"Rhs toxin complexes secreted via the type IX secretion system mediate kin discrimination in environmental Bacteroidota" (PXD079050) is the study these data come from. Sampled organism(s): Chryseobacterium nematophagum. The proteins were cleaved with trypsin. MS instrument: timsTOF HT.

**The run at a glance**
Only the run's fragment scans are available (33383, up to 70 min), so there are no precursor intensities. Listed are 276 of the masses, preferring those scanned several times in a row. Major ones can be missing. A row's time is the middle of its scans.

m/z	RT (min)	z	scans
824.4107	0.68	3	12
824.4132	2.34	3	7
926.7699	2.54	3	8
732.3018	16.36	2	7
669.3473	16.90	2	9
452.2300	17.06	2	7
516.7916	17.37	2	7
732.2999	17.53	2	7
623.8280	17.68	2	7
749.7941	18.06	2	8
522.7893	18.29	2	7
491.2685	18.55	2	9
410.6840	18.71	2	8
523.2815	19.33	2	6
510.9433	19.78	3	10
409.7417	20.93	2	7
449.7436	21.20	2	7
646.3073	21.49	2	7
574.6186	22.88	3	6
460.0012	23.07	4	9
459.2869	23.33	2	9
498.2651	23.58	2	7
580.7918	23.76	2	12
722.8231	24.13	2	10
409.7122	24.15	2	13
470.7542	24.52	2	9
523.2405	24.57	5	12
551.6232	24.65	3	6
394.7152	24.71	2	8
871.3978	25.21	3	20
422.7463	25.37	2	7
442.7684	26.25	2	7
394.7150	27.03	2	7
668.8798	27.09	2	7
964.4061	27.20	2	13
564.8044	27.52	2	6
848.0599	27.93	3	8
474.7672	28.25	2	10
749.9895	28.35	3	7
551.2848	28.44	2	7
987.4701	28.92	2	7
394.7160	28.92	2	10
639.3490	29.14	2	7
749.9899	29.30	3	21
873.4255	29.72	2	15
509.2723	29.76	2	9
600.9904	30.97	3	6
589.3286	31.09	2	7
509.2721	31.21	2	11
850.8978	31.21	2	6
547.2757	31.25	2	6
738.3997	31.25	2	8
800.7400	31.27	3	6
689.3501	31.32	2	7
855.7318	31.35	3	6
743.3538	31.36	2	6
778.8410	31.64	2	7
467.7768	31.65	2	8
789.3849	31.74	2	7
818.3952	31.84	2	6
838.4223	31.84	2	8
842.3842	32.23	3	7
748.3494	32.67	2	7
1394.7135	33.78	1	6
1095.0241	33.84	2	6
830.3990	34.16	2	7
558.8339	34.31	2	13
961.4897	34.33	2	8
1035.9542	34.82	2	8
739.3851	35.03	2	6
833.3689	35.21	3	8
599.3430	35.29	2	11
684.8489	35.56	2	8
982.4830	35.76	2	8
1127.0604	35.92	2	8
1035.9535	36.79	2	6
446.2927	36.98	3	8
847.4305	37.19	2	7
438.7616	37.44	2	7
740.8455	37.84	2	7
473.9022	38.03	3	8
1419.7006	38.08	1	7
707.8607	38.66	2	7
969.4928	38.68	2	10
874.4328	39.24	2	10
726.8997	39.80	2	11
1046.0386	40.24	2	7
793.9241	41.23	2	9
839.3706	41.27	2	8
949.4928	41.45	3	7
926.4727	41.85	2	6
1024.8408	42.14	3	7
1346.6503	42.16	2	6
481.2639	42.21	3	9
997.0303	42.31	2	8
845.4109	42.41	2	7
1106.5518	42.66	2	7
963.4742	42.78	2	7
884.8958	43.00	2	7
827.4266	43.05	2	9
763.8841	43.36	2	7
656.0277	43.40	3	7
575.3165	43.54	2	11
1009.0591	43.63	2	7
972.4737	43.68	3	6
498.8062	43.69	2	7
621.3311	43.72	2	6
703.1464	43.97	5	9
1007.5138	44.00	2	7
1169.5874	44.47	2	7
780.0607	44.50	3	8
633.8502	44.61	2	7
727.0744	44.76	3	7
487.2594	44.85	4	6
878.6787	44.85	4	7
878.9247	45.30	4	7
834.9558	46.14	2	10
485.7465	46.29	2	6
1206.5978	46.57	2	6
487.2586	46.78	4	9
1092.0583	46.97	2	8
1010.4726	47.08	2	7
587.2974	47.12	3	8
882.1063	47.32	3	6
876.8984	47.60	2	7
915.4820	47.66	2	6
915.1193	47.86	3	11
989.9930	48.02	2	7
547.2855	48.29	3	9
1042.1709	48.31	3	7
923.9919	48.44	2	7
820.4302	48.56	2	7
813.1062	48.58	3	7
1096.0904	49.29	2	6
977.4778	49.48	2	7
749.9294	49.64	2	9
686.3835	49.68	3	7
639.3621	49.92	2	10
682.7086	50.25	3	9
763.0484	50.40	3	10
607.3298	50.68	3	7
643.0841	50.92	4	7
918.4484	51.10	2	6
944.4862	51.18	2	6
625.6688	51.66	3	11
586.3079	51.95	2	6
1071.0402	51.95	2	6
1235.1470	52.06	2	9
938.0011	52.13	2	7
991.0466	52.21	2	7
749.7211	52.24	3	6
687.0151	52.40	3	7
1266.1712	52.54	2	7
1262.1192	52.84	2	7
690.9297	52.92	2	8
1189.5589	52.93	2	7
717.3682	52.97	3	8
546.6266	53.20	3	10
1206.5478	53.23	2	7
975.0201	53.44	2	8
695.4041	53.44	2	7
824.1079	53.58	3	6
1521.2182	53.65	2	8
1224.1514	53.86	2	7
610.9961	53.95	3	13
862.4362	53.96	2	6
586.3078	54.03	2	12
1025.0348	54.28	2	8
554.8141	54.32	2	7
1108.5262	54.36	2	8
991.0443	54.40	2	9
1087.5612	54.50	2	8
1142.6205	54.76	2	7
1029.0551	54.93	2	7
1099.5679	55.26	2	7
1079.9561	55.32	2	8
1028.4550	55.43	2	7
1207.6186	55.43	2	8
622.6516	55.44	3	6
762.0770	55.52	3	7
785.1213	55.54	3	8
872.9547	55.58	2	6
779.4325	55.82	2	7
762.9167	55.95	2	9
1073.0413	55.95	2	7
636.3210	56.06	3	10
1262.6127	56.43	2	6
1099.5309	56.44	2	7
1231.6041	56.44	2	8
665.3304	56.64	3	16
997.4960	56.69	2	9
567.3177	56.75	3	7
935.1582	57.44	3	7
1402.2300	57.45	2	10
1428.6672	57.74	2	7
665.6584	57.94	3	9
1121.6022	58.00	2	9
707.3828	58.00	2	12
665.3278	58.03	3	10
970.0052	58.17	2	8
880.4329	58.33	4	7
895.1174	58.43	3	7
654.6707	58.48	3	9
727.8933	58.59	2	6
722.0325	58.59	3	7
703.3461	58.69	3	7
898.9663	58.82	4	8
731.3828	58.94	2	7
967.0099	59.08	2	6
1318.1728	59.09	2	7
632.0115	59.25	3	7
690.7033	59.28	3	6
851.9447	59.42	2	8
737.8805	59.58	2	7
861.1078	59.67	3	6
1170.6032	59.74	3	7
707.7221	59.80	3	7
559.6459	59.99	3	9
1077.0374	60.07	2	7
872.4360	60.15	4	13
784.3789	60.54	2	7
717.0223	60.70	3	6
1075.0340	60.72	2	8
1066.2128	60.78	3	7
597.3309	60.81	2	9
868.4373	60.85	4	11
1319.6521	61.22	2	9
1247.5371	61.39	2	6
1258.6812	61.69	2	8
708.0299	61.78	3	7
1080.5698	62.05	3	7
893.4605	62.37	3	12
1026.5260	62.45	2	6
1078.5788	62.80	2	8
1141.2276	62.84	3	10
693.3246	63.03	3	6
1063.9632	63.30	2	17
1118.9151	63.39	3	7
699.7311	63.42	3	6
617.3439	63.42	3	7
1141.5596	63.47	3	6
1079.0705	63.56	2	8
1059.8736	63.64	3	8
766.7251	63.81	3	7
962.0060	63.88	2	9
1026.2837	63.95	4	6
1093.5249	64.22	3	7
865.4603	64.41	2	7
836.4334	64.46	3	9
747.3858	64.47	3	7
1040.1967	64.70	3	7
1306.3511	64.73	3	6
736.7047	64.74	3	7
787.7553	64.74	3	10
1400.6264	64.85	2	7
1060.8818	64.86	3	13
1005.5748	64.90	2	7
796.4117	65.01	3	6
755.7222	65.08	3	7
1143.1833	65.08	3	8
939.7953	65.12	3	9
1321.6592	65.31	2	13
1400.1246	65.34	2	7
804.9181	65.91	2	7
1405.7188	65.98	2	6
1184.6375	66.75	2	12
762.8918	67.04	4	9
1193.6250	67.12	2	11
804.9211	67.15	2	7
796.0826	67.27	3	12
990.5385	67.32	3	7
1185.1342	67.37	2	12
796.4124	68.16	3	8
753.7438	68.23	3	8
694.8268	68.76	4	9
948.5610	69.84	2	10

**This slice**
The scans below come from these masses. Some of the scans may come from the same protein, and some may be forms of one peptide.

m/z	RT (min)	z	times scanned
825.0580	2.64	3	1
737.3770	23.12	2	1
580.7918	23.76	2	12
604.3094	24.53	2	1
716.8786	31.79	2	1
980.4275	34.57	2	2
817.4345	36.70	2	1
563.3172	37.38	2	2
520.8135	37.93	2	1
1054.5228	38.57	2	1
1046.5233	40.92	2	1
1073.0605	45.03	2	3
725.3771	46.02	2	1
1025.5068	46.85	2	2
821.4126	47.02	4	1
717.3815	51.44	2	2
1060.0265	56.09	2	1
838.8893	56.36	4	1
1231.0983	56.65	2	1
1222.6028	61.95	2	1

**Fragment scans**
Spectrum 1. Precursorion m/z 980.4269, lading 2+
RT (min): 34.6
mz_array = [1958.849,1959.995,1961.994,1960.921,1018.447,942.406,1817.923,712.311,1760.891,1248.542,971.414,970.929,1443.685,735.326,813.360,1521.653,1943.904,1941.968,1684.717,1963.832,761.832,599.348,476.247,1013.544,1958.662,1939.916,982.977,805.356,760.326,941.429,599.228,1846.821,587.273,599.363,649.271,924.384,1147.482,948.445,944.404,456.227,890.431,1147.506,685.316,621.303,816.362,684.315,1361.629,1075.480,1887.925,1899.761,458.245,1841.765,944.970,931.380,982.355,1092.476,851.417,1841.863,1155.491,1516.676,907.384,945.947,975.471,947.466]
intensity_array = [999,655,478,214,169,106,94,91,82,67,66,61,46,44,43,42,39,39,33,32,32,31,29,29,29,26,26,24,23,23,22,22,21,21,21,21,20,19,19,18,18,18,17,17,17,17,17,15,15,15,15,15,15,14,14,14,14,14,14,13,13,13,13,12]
Labelled peaks: y5 476.247 | y8 735.326 | y11 1018.447 | y12 1147.482 | y13 1248.542 | y14 1361.629 | y15 1521.653 | y16 1684.717 | b5 599.228 | b6 712.311 | b7 813.360 | b8 942.406 | b8-H2O 924.384 | a6 684.315 | parent-H2O^2 971.414
Candidate: FGAYC(+57.02)LTEPDAGSDANSGK
Est. probability: 0.90

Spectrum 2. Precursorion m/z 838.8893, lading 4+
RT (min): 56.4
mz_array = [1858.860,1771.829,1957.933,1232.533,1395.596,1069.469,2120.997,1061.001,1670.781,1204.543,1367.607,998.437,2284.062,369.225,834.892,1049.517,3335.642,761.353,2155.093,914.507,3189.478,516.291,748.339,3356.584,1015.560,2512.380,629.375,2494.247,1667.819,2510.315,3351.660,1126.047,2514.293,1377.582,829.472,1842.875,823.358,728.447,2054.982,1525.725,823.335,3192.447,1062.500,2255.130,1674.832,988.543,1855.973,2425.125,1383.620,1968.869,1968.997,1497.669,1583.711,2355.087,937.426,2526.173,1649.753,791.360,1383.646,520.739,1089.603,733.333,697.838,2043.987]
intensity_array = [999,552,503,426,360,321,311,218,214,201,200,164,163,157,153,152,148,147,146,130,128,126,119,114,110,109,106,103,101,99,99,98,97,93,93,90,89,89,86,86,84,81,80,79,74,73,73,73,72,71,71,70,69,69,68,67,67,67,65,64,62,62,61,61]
Labelled peaks: y13^2 697.838 | y15 1670.781 | y16 1771.829 | y17 1858.860 | y18 1957.933 | y19 2120.997 | y19^2 1061.001 | y20 2284.062 | y21 2355.087 | y29 3189.478 | b9 998.437 | b10 1069.469 | b11 1232.533 | b12 1395.596 | b14^2 791.360 | b12-H2O 1377.582 | a11 1204.543 | a12 1367.607
Candidate: YGENPHQTAAYYVSTFENGAMKDFEQLGGK
Est. probability: 0.90

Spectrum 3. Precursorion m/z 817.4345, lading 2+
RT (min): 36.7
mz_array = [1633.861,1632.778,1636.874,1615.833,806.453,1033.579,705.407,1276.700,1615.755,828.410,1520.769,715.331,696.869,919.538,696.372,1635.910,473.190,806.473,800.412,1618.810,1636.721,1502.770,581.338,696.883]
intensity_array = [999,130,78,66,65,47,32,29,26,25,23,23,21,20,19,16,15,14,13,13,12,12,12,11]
Labelled peaks: y6 705.407 | y7 806.453 | y8 919.538 | y9 1033.579 | y10^2 581.338 | y11 1276.700 | y12^2 696.372 | y13 1520.769 | b4 473.190 | b6 715.331 | b7 828.410 | y13-H2O 1502.770 | a7 800.412 | parent 1633.861 | y12^2+i 696.869
Candidate: IEDDKNITGFVINR
Est. probability: 0.99

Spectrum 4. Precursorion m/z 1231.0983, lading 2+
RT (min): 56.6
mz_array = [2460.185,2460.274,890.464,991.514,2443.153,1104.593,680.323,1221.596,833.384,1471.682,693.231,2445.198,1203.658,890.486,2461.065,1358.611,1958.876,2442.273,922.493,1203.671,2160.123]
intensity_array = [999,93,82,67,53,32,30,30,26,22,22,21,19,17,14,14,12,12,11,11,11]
Labelled peaks: y7 833.384 | b9 922.493 | parent-H2O^2 1221.596 | parent 2460.185
Candidate: DAGLNPIQIDEVTNFPEM(+15.99)LDGR via the M+1 peak
Est. probability: 0.60

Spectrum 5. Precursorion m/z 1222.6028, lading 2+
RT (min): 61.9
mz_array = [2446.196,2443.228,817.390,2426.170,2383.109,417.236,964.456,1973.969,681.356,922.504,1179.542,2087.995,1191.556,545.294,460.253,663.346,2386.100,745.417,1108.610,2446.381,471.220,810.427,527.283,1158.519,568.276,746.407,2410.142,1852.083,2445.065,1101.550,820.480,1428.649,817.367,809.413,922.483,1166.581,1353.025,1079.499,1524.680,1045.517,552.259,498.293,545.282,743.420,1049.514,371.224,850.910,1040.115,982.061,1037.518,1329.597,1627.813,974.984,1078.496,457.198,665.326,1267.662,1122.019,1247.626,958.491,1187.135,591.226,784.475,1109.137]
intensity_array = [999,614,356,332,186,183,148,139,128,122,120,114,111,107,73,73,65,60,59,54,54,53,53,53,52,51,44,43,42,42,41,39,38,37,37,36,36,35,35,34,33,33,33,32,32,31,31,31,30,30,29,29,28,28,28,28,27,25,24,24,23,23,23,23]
Labelled peaks: y4 460.253 | y7 817.390 | y8 964.456 | y9 1078.496 | y10 1179.542 | y17 1973.969 | y18 2087.995 | b5 471.220 | b6 568.276 | b7 681.356 | b8 809.413 | b9 922.504 | b10 1037.518 | b11 1166.581 | b15 1627.813 | b7-H2O 663.346 | b12-H2O 1247.626 | y9+i 1079.499
Candidate: DAGLNPIQIDEVTNFPEMLDGR
Est. probability: 0.99

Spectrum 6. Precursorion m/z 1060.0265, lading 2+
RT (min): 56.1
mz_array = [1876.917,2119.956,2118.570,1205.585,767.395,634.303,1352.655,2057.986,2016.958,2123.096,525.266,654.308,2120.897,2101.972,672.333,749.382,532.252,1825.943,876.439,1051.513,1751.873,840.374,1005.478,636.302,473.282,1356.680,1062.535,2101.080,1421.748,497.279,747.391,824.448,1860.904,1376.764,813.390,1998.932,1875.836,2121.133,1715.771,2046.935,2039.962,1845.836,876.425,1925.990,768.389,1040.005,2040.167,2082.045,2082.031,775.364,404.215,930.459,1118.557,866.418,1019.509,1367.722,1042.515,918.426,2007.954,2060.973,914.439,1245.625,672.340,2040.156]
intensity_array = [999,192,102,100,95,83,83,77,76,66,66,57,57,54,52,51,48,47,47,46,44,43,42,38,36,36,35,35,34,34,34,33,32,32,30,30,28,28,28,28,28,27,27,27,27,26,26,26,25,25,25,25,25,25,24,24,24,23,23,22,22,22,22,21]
Labelled peaks: y3 404.215 | y5 634.303 | y6 747.391 | y7 876.425 | y8 1005.478 | y9 1118.557 | y10 1205.585 | y11 1352.655 | y16 1876.917 | b5 525.266 | b6 654.308 | b7 767.395 | y16-NH3^2 930.459 | b6-H2O 636.302 | b7-H2O 749.382 | parent-NH3^2 1051.513 | int(PANEIF) 672.333
Candidate: EIPANEIFSLEELTEEQK
Est. probability: 0.99

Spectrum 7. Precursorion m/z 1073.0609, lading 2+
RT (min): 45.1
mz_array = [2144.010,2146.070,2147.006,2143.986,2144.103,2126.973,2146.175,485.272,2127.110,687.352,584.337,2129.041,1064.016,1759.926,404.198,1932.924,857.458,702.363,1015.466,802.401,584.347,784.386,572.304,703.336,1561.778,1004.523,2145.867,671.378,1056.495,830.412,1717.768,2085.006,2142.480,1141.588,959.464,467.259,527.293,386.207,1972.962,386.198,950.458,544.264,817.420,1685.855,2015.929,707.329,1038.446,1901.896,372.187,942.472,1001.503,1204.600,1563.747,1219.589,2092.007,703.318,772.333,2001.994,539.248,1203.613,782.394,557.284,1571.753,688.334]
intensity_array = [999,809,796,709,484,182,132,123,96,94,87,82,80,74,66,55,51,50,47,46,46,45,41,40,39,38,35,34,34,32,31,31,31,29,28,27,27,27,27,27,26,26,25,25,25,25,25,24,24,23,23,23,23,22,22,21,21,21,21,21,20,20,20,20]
Labelled peaks: y7 687.352 | y9 857.458 | y10 1004.523 | y12 1203.613 | y16 1561.778 | y18 1759.926 | b4 386.207 | b5 485.272 | b6 584.337 | b7 671.378 | b10 942.472 | b12 1141.588 | b5-H2O 467.259
Candidate: SNAIVVSN(+0.98)GVQAFGIGGGQVNR
Est. probability: 0.40
Close rivals: SNAIVVSNGVQ(+0.98)AFGIGGGQVNR (0.30)
The site of the modification is ambiguous.

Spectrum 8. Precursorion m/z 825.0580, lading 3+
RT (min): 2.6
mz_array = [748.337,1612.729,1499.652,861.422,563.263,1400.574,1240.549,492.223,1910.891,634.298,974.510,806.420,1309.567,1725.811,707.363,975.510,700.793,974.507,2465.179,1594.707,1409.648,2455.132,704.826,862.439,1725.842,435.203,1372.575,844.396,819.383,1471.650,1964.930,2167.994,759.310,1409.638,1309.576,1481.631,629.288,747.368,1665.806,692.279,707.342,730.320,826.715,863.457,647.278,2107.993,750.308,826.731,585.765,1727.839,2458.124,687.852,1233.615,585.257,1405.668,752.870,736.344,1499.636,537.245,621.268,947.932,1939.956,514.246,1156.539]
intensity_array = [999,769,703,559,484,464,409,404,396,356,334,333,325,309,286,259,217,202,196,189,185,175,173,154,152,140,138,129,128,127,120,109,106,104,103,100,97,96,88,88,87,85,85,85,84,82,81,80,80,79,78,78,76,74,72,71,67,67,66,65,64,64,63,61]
Labelled peaks: y3 435.203 | y4 492.223 | y5 563.263 | y6 634.298 | y7 748.337 | y8 861.422 | y9 974.507 | y11 1233.615 | b10^2 585.257 | b11 1240.549 | b12 1400.574 | b12^2 700.793 | b13 1499.652 | b14 1612.729 | b15 1725.811 | b17 1910.891 | b20 2167.994 | y8-NH3 844.396 | b12-NH3^2 692.279 | b13-H2O 1481.631 | b14-H2O 1594.707 | a12 1372.575 | a13 1471.650 | parent-NH3^3 819.383
Candidate: DGSYIKFEDNAC(+57.02)VLLNAAGEMR
Est. probability: 0.99

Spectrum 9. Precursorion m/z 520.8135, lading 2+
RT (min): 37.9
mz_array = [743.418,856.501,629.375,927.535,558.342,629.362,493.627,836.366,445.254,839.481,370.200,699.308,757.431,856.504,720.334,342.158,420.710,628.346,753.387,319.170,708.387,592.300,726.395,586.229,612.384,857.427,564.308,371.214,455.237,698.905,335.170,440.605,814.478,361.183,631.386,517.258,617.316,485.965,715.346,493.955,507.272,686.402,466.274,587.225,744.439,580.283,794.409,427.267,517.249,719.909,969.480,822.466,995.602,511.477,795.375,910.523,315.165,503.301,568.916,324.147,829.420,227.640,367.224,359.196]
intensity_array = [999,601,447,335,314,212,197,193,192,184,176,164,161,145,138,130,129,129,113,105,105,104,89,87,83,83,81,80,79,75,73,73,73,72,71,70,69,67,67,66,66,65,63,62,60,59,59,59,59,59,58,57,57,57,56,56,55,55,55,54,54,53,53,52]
Labelled peaks: y4 445.254 | y5 558.342 | y6 629.375 | y7 743.418 | y8 856.501 | y9 927.535 | y7-NH3 726.395 | y8-NH3 839.481 | y9-NH3 910.523 | b5-NH3 466.274
Candidate: IALNALNVGR
Est. probability: 0.99

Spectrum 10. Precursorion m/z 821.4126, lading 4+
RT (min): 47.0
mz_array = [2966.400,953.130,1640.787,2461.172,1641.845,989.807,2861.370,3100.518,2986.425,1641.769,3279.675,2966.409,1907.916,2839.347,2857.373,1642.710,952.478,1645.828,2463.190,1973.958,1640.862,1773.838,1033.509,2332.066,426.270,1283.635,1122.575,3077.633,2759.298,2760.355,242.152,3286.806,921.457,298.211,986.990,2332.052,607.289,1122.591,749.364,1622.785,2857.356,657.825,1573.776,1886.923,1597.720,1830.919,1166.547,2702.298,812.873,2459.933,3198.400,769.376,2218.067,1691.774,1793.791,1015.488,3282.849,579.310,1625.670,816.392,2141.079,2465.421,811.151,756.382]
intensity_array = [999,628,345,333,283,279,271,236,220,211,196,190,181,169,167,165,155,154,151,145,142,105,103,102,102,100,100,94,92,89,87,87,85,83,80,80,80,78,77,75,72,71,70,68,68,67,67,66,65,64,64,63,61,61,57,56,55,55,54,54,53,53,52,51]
Labelled peaks: y8 952.478 | y10 1122.575 | y14 1573.776 | y16 1773.838 | y17 1886.923 | y18 1973.958 | y21 2332.066 | y21^2 1166.547 | y26 2760.355 | y27 2857.356 | y27^3 953.130 | y29^3 1033.509 | b3 298.211 | b4 426.270 | b22 2218.067 | y27-H2O 2839.347
Candidate: AIIQPGGSVKDQDSIEAANEHGIPMMFTGIR
Est. probability: 0.90

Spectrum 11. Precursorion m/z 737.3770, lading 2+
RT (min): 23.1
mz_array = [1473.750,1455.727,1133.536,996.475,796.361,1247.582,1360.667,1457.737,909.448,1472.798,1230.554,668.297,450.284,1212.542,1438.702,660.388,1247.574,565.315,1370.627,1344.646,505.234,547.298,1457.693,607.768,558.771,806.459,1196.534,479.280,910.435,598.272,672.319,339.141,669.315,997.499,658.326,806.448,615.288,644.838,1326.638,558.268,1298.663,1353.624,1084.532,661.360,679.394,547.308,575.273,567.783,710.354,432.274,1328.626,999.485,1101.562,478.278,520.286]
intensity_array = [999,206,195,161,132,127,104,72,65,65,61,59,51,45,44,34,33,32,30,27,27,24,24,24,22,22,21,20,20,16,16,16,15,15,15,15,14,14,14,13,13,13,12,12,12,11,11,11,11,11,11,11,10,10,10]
Labelled peaks: y4 505.234 | y5 668.297 | y6 796.361 | y7 909.448 | y8 996.475 | y9 1133.536 | y10 1247.574 | y11 1360.667 | b4 478.278 | b5 565.315 | b7 806.448 | y9-H2O^2 558.268 | y10-NH3 1230.554 | y10-H2O^2 615.288 | y11-NH3^2 672.319 | b5-H2O 547.298 | b6-H2O 660.388 | b6-NH3 661.360 | a4 450.284 | parent 1473.750 | int(NHS) 339.141
Candidate: ILNHSIQYSNER
Est. probability: 0.99

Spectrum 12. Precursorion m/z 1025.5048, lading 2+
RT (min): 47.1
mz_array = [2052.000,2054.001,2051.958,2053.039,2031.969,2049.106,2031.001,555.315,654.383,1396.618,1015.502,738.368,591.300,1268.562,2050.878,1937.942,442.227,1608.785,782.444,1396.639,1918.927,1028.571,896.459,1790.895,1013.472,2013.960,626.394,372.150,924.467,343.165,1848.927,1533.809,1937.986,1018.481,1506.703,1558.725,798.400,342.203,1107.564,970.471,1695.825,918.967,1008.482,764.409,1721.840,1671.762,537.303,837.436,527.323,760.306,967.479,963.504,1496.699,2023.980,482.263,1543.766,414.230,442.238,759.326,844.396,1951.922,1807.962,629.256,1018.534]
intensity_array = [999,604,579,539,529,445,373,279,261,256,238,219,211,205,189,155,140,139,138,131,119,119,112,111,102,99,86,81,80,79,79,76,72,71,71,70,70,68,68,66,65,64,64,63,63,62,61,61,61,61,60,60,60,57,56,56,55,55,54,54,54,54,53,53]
Labelled peaks: y5 591.300 | y6 738.368 | y7 837.436 | y8 924.467 | y11 1268.562 | y12 1396.618 | y14 1608.785 | y15 1721.840 | b5 442.227 | b6 555.315 | b7 654.383 | b8 782.444 | b6-H2O 537.303 | a6 527.323
Candidate: VDGGILVQDNDSVFSEDIK
Est. probability: 0.99

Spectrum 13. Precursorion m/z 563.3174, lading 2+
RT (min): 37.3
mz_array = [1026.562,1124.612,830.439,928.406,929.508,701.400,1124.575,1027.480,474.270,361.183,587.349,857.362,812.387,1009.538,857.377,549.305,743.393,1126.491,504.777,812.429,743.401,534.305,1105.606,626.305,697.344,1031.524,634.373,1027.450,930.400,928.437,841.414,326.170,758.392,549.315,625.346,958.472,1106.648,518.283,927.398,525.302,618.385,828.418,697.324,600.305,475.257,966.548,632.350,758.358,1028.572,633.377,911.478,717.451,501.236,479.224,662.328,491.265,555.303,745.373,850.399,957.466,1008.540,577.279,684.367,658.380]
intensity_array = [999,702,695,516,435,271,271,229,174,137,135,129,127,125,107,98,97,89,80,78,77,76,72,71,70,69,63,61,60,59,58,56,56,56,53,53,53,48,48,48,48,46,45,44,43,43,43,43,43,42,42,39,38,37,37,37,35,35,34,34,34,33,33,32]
Labelled peaks: y3 361.183 | y4 474.270 | y5 587.349 | y6 701.400 | y7 830.439 | y8 929.508 | y9 1026.562 | y6-NH3 684.367 | y7-H2O 812.429 | y9-H2O 1008.540 | y9-NH3 1009.538 | y9-H2O^2 504.777 | int(PVE) 326.170
Candidate: VPVENLLGER
Est. probability: 0.99

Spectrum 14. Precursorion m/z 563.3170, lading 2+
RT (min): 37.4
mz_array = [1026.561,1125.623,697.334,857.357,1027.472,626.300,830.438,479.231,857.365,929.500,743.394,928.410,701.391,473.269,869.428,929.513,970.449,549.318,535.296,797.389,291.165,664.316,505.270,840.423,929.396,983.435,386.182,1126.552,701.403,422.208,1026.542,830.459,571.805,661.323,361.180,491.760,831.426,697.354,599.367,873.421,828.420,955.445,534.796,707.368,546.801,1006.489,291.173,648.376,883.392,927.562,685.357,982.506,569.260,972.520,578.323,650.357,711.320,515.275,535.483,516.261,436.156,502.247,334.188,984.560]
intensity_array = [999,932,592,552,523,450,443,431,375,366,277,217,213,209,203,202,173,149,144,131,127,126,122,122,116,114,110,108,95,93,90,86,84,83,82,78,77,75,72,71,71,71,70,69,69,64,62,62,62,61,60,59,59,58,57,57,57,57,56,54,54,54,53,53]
The same precursor as scan 13 and at about the same time. Shared peaks include that scan's y3, y6, y7, y8 and y9.
Labelled peaks: y3 361.180 | y6 701.391 | y7 830.438 | y8 929.500 | y9 1026.561 | y9-NH3^2 505.270 | parent 1125.623
Candidate: VPVENLLGER
Est. probability: 0.99
Probable co-eluting peptide: VGLC(+57.02)AFGMSGK, 2+, precursor 563.77. Ions: y3 291.165 | y4 422.208 | y7 697.334 | y8 857.357 | y9 970.449

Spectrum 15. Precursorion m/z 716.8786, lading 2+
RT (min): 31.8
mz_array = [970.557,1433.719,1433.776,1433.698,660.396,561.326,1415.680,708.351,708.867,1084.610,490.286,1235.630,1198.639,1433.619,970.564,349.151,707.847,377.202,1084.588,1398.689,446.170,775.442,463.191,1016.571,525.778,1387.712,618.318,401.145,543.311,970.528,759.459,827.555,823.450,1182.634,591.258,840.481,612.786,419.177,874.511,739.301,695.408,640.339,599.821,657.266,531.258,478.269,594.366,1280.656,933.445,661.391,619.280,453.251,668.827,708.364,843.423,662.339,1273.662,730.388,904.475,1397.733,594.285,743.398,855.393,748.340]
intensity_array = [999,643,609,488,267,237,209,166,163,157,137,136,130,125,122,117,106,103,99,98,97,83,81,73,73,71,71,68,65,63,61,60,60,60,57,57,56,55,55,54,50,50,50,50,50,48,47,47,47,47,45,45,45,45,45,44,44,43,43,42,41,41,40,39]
Labelled peaks: y3 377.202 | y4 490.286 | y5 561.326 | y6 660.396 | y7 759.459 | y9 970.557 | y10 1084.610 | y11 1198.639 | y11^2 599.821 | b3 349.151 | b4 463.191 | y5-H2O 543.311 | b4-NH3 446.170 | b6-NH3 657.266 | b8-NH3 855.393 | parent-NH3^2 708.364
Candidate: YANNPNVVALTEK
Est. probability: 0.99

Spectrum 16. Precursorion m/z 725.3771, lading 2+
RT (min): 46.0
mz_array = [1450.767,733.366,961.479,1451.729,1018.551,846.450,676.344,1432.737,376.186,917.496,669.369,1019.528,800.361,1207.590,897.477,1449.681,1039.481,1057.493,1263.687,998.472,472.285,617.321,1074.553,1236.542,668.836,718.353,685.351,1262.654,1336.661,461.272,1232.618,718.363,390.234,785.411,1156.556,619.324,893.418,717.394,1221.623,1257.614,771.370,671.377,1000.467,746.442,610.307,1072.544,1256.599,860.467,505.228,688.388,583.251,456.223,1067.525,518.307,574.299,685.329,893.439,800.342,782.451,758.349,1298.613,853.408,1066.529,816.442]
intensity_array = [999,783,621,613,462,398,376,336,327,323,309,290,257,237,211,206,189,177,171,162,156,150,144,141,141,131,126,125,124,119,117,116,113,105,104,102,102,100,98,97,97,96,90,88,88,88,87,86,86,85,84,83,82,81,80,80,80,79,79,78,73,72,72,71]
Labelled peaks: y5 619.324 | y6 676.344 | y7 733.366 | y8 846.450 | y9 961.479 | y10 1074.553 | y11 1221.623 | b3 376.186 | y7-CH4SO 669.369 | y8-CH4SO 782.451 | y9-CH4SO 897.477 | b12-H2O 1257.614 | int(EFID) 505.228
Candidate: VEFIDIGGPSM(+15.99)LR
Est. probability: 0.99

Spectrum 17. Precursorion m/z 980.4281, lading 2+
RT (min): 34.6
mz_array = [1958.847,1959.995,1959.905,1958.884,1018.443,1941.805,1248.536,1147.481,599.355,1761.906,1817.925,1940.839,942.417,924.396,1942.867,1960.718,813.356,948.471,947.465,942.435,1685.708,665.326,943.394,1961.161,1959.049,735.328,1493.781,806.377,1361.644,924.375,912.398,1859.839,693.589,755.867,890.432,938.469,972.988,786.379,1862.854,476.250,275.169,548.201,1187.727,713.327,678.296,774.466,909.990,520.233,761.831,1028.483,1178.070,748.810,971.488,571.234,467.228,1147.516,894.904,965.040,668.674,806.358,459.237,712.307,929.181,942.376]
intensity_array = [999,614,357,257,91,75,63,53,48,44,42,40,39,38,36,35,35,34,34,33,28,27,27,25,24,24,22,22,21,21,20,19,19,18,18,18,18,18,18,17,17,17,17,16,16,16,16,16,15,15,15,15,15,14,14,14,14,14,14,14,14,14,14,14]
Same precursor as scan 1 and at about the same time. Shared peaks include scan 1's b7, b8, y5, y8, y11, y12, y13 and y14.
Labelled peaks: y5 476.250 | y7 678.296 | y8 735.328 | y9 806.358 | y11 1018.443 | y12 1147.481 | y13 1248.536 | y14 1361.644 | b6 712.307 | b7 813.356 | b8 942.417 | b8-H2O 924.396
Candidate: FGAYC(+57.02)LTEPDAGSDANSGK
Est. probability: 0.90

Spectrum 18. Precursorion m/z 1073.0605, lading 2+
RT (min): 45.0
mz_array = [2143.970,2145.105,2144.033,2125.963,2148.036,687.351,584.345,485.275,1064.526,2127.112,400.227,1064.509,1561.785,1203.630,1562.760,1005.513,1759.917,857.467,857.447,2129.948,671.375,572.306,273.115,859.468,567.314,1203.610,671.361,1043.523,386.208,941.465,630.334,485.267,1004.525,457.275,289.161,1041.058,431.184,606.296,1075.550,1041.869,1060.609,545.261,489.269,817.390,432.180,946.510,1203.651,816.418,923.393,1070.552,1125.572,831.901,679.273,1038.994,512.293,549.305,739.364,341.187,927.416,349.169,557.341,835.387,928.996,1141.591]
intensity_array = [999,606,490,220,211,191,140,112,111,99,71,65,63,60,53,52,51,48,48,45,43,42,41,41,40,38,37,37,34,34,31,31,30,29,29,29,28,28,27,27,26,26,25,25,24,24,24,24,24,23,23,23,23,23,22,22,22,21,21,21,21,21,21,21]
Labelled peaks: y2 289.161 | y6 630.334 | y7 687.351 | y9 857.467 | y10 1004.525 | y11 1075.550 | y12 1203.630 | y16 1561.785 | y18 1759.917 | b3 273.115 | b4 386.208 | b5 485.275 | b6 584.345 | b7 671.375 | b11 1070.552 | b12 1141.591 | b6-NH3 567.314 | parent-NH3^2 1064.526 | parent 2145.105
Candidate: SNAIVVSN(+0.98)GVQAFGIGGGQVNR
Est. probability: 0.95

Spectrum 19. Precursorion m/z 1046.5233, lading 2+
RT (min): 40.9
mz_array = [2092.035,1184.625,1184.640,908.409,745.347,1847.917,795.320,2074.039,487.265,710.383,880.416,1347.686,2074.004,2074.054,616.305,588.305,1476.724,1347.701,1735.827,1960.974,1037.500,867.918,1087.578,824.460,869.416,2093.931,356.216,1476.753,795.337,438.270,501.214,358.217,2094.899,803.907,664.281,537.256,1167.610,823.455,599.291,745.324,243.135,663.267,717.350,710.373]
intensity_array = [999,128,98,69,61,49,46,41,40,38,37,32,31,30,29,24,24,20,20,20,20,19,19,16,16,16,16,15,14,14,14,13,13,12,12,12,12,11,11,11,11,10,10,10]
Labelled peaks: y3 438.270 | y6 710.383 | y7 823.455 | y9 1087.578 | y10 1184.625 | y11 1347.701 | y12 1476.724 | y14^2 867.918 | y15 1847.917 | y16 1960.974 | b3 358.217 | b4 487.265 | b5 616.305 | b6 745.347 | b7 908.409 | y10-NH3 1167.610 | a5 588.305 | a6 717.350 | a7 880.416 | parent-H2O^2 1037.500 | parent 2092.035 | int(LLE) 356.216
Candidate: MLLEEEYPTYLNASYKK
Est. probability: 0.99

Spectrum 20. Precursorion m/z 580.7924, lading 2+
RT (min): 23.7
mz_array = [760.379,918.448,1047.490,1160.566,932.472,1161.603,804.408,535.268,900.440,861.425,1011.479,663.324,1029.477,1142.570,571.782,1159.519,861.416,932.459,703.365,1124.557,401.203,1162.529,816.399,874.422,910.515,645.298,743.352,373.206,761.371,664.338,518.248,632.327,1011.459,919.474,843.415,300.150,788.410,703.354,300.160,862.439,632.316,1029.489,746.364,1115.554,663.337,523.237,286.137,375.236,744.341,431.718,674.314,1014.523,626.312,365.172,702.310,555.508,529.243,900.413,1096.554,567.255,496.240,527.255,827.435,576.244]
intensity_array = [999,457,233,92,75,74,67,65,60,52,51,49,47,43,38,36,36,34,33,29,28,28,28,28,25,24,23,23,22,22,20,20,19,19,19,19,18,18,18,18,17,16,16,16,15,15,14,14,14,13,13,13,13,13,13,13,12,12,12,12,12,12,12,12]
Labelled peaks: y5 632.327 | y6 703.365 | y7 804.408 | y9 932.472 | y10 1047.490 | b3 286.137 | b9 900.440 | y10-H2O 1029.489 | parent-H2O^2 571.782
Candidate: IDGATAEELNK
Est. probability: 0.99

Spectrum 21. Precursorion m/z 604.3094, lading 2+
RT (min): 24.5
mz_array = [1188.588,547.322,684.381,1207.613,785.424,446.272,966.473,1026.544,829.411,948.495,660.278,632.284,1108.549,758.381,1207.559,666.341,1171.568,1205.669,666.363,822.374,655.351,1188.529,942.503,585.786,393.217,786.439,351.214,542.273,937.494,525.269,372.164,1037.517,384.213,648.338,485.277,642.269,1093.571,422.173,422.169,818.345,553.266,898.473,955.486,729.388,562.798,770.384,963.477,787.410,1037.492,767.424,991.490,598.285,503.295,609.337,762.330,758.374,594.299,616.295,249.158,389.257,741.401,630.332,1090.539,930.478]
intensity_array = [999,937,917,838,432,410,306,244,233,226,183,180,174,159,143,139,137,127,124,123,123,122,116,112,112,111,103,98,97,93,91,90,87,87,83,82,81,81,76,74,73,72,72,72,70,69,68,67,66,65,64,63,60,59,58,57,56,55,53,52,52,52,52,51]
Labelled peaks: y5 553.266 | y6 666.341 | y7 829.411 | y8 966.473 | y9 1037.517 | y10 1108.549 | b5 542.273 | b6 655.351 | b7 770.384 | b8 898.473 | b9 955.486 | b10 1026.544 | y6-H2O 648.338 | y10-H2O 1090.539 | b9-H2O 937.494 | parent 1207.613
Candidate: VAAHYLDKGAY
Est. probability: 0.99

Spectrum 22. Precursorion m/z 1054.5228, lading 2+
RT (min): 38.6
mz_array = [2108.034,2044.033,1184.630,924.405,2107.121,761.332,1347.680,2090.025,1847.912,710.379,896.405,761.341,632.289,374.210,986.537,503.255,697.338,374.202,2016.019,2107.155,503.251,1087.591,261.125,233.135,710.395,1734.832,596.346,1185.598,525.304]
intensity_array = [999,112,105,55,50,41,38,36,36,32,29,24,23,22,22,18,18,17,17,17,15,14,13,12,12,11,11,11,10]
Against scan 19, the neutral mass is about 16.00 Da heavier. The peaks in common include that scan's y6, y9, y10, y11 and y15. Shifted by that mass: that scan's b3 to 374.210, b4 to 503.255, b5 to 632.289, b6 to 761.341, b7 to 924.405.
Labelled peaks: y4 525.304 | y5 596.346 | y6 710.379 | y8 986.537 | y9 1087.591 | y10 1184.630 | y11 1347.680 | y14 1734.832 | y15 1847.912 | b2 261.125 | b3 374.210 | b4 503.255 | b5 632.289 | b6 761.341 | b7 924.405 | b6-CH4SO 697.338 | a2 233.135 | a7 896.405 | parent 2108.034
Candidate: M(+15.99)LLEEEYPTYLNASYKK
Est. probability: 0.99

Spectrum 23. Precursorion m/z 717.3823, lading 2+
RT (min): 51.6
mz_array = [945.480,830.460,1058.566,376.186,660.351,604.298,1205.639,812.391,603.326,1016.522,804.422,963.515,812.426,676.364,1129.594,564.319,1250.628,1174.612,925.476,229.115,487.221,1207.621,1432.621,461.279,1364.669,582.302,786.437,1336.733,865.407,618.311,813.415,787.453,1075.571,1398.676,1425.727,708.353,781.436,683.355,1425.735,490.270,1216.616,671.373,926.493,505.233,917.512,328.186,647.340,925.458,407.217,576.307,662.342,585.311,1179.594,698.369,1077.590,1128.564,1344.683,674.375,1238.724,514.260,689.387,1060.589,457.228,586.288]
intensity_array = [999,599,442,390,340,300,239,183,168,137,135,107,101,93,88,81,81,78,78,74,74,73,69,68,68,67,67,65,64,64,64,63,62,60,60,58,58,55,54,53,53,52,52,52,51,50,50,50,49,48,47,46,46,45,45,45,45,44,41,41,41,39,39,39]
Relative to scan 16, this peptide measures about 15.99 Da lighter. The peaks in common include scan 16's b3. Moved by the same mass: that scan's y5 to 603.326, y6 to 660.351, y8 to 830.460, y9 to 945.480, y10 to 1058.566.
Labelled peaks: y5 603.326 | y6 660.351 | y8 830.460 | y9 945.480 | y10 1058.566 | y11 1205.639 | b2 229.115 | b3 376.186 | b5 604.298 | y5-H2O 585.311 | y8-NH3^2 407.217 | b5-H2O 586.288 | b8-H2O 813.415 | a5 576.307 | int(EFID) 505.233
Candidate: VEFIDIGGPSMLR
Est. probability: 0.99

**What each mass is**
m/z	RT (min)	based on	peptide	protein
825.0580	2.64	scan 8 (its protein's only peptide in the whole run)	DGSYIKFEDNAC(+57.02)VLLNAAGEMR	rplN (rests on one peptide)
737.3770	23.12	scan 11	ILNHSIQYSNER	Acyl-CoA dehydrogenase (A0A3M7TGD4)
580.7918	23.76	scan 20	IDGATAEELNK	purH
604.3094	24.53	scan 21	VAAHYLDKGAY	Acyl-CoA dehydrogenase (A0A3M7TGD4)
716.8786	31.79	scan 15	YANNPNVVALTEK	Acyl-CoA dehydrogenase (A0A3M7TGD4)
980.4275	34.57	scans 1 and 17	FGAYC(+57.02)LTEPDAGSDANSGK	Acyl-CoA dehydrogenase (A0A3M7TGD4)
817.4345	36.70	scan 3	IEDDKNITGFVINR	Acyl-CoA dehydrogenase (A0A3M7TGD4)
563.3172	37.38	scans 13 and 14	VPVENLLGER	Acyl-CoA dehydrogenase (A0A3M7TGD4)
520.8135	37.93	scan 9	IALNALNVGR	Acyl-CoA dehydrogenase (A0A3M7TGD4)
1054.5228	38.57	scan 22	M(+15.99)LLEEEYPTYLNASYKK	purH
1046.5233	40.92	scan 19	MLLEEEYPTYLNASYKK	purH
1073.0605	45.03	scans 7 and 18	SNAIVVSN(+0.98)GVQAFGIGGGQVNR	purH
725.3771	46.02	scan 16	VEFIDIGGPSM(+15.99)LR	purH
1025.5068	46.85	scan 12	VDGGILVQDNDSVFSEDIK	purH
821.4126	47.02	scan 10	AIIQPGGSVKDQDSIEAANEHGIPMMFTGIR	purH
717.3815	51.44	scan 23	VEFIDIGGPSMLR	purH
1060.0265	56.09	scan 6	EIPANEIFSLEELTEEQK	Acyl-CoA dehydrogenase (A0A3M7TGD4)
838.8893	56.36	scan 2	YGENPHQTAAYYVSTFENGAMKDFEQLGGK	purH
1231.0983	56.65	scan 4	DAGLNPIQIDEVTNFPEM(+15.99)LDGR via the M+1 peak (uncertain)	purH, if the peptide is right
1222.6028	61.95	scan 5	DAGLNPIQIDEVTNFPEMLDGR	purH

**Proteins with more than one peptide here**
- Scans 1, 3, 6, 9, 11, 13, 14, 15, 17 and 21: 8 peptides of Acyl-CoA dehydrogenase (D1631_10500, A0A3M7TGD4). These scans cover residues 18-35, 146-164, 200-213, 248-257, 263-272, 286-297 and 573-596 of its 596 residues.
- Scans 2, 5, 10, 12, 16, 18, 19, 20, 22 and 23: 8 peptides of Bifunctional purine biosynthesis protein PurH (purH, A0A3M7LAK7). These scans cover residues 42-63, 120-132, 189-205, 211-240, 309-319, 362-380, 407-428 and 471-501 of its 505 residues. Scans 4 and 7 may belong here too.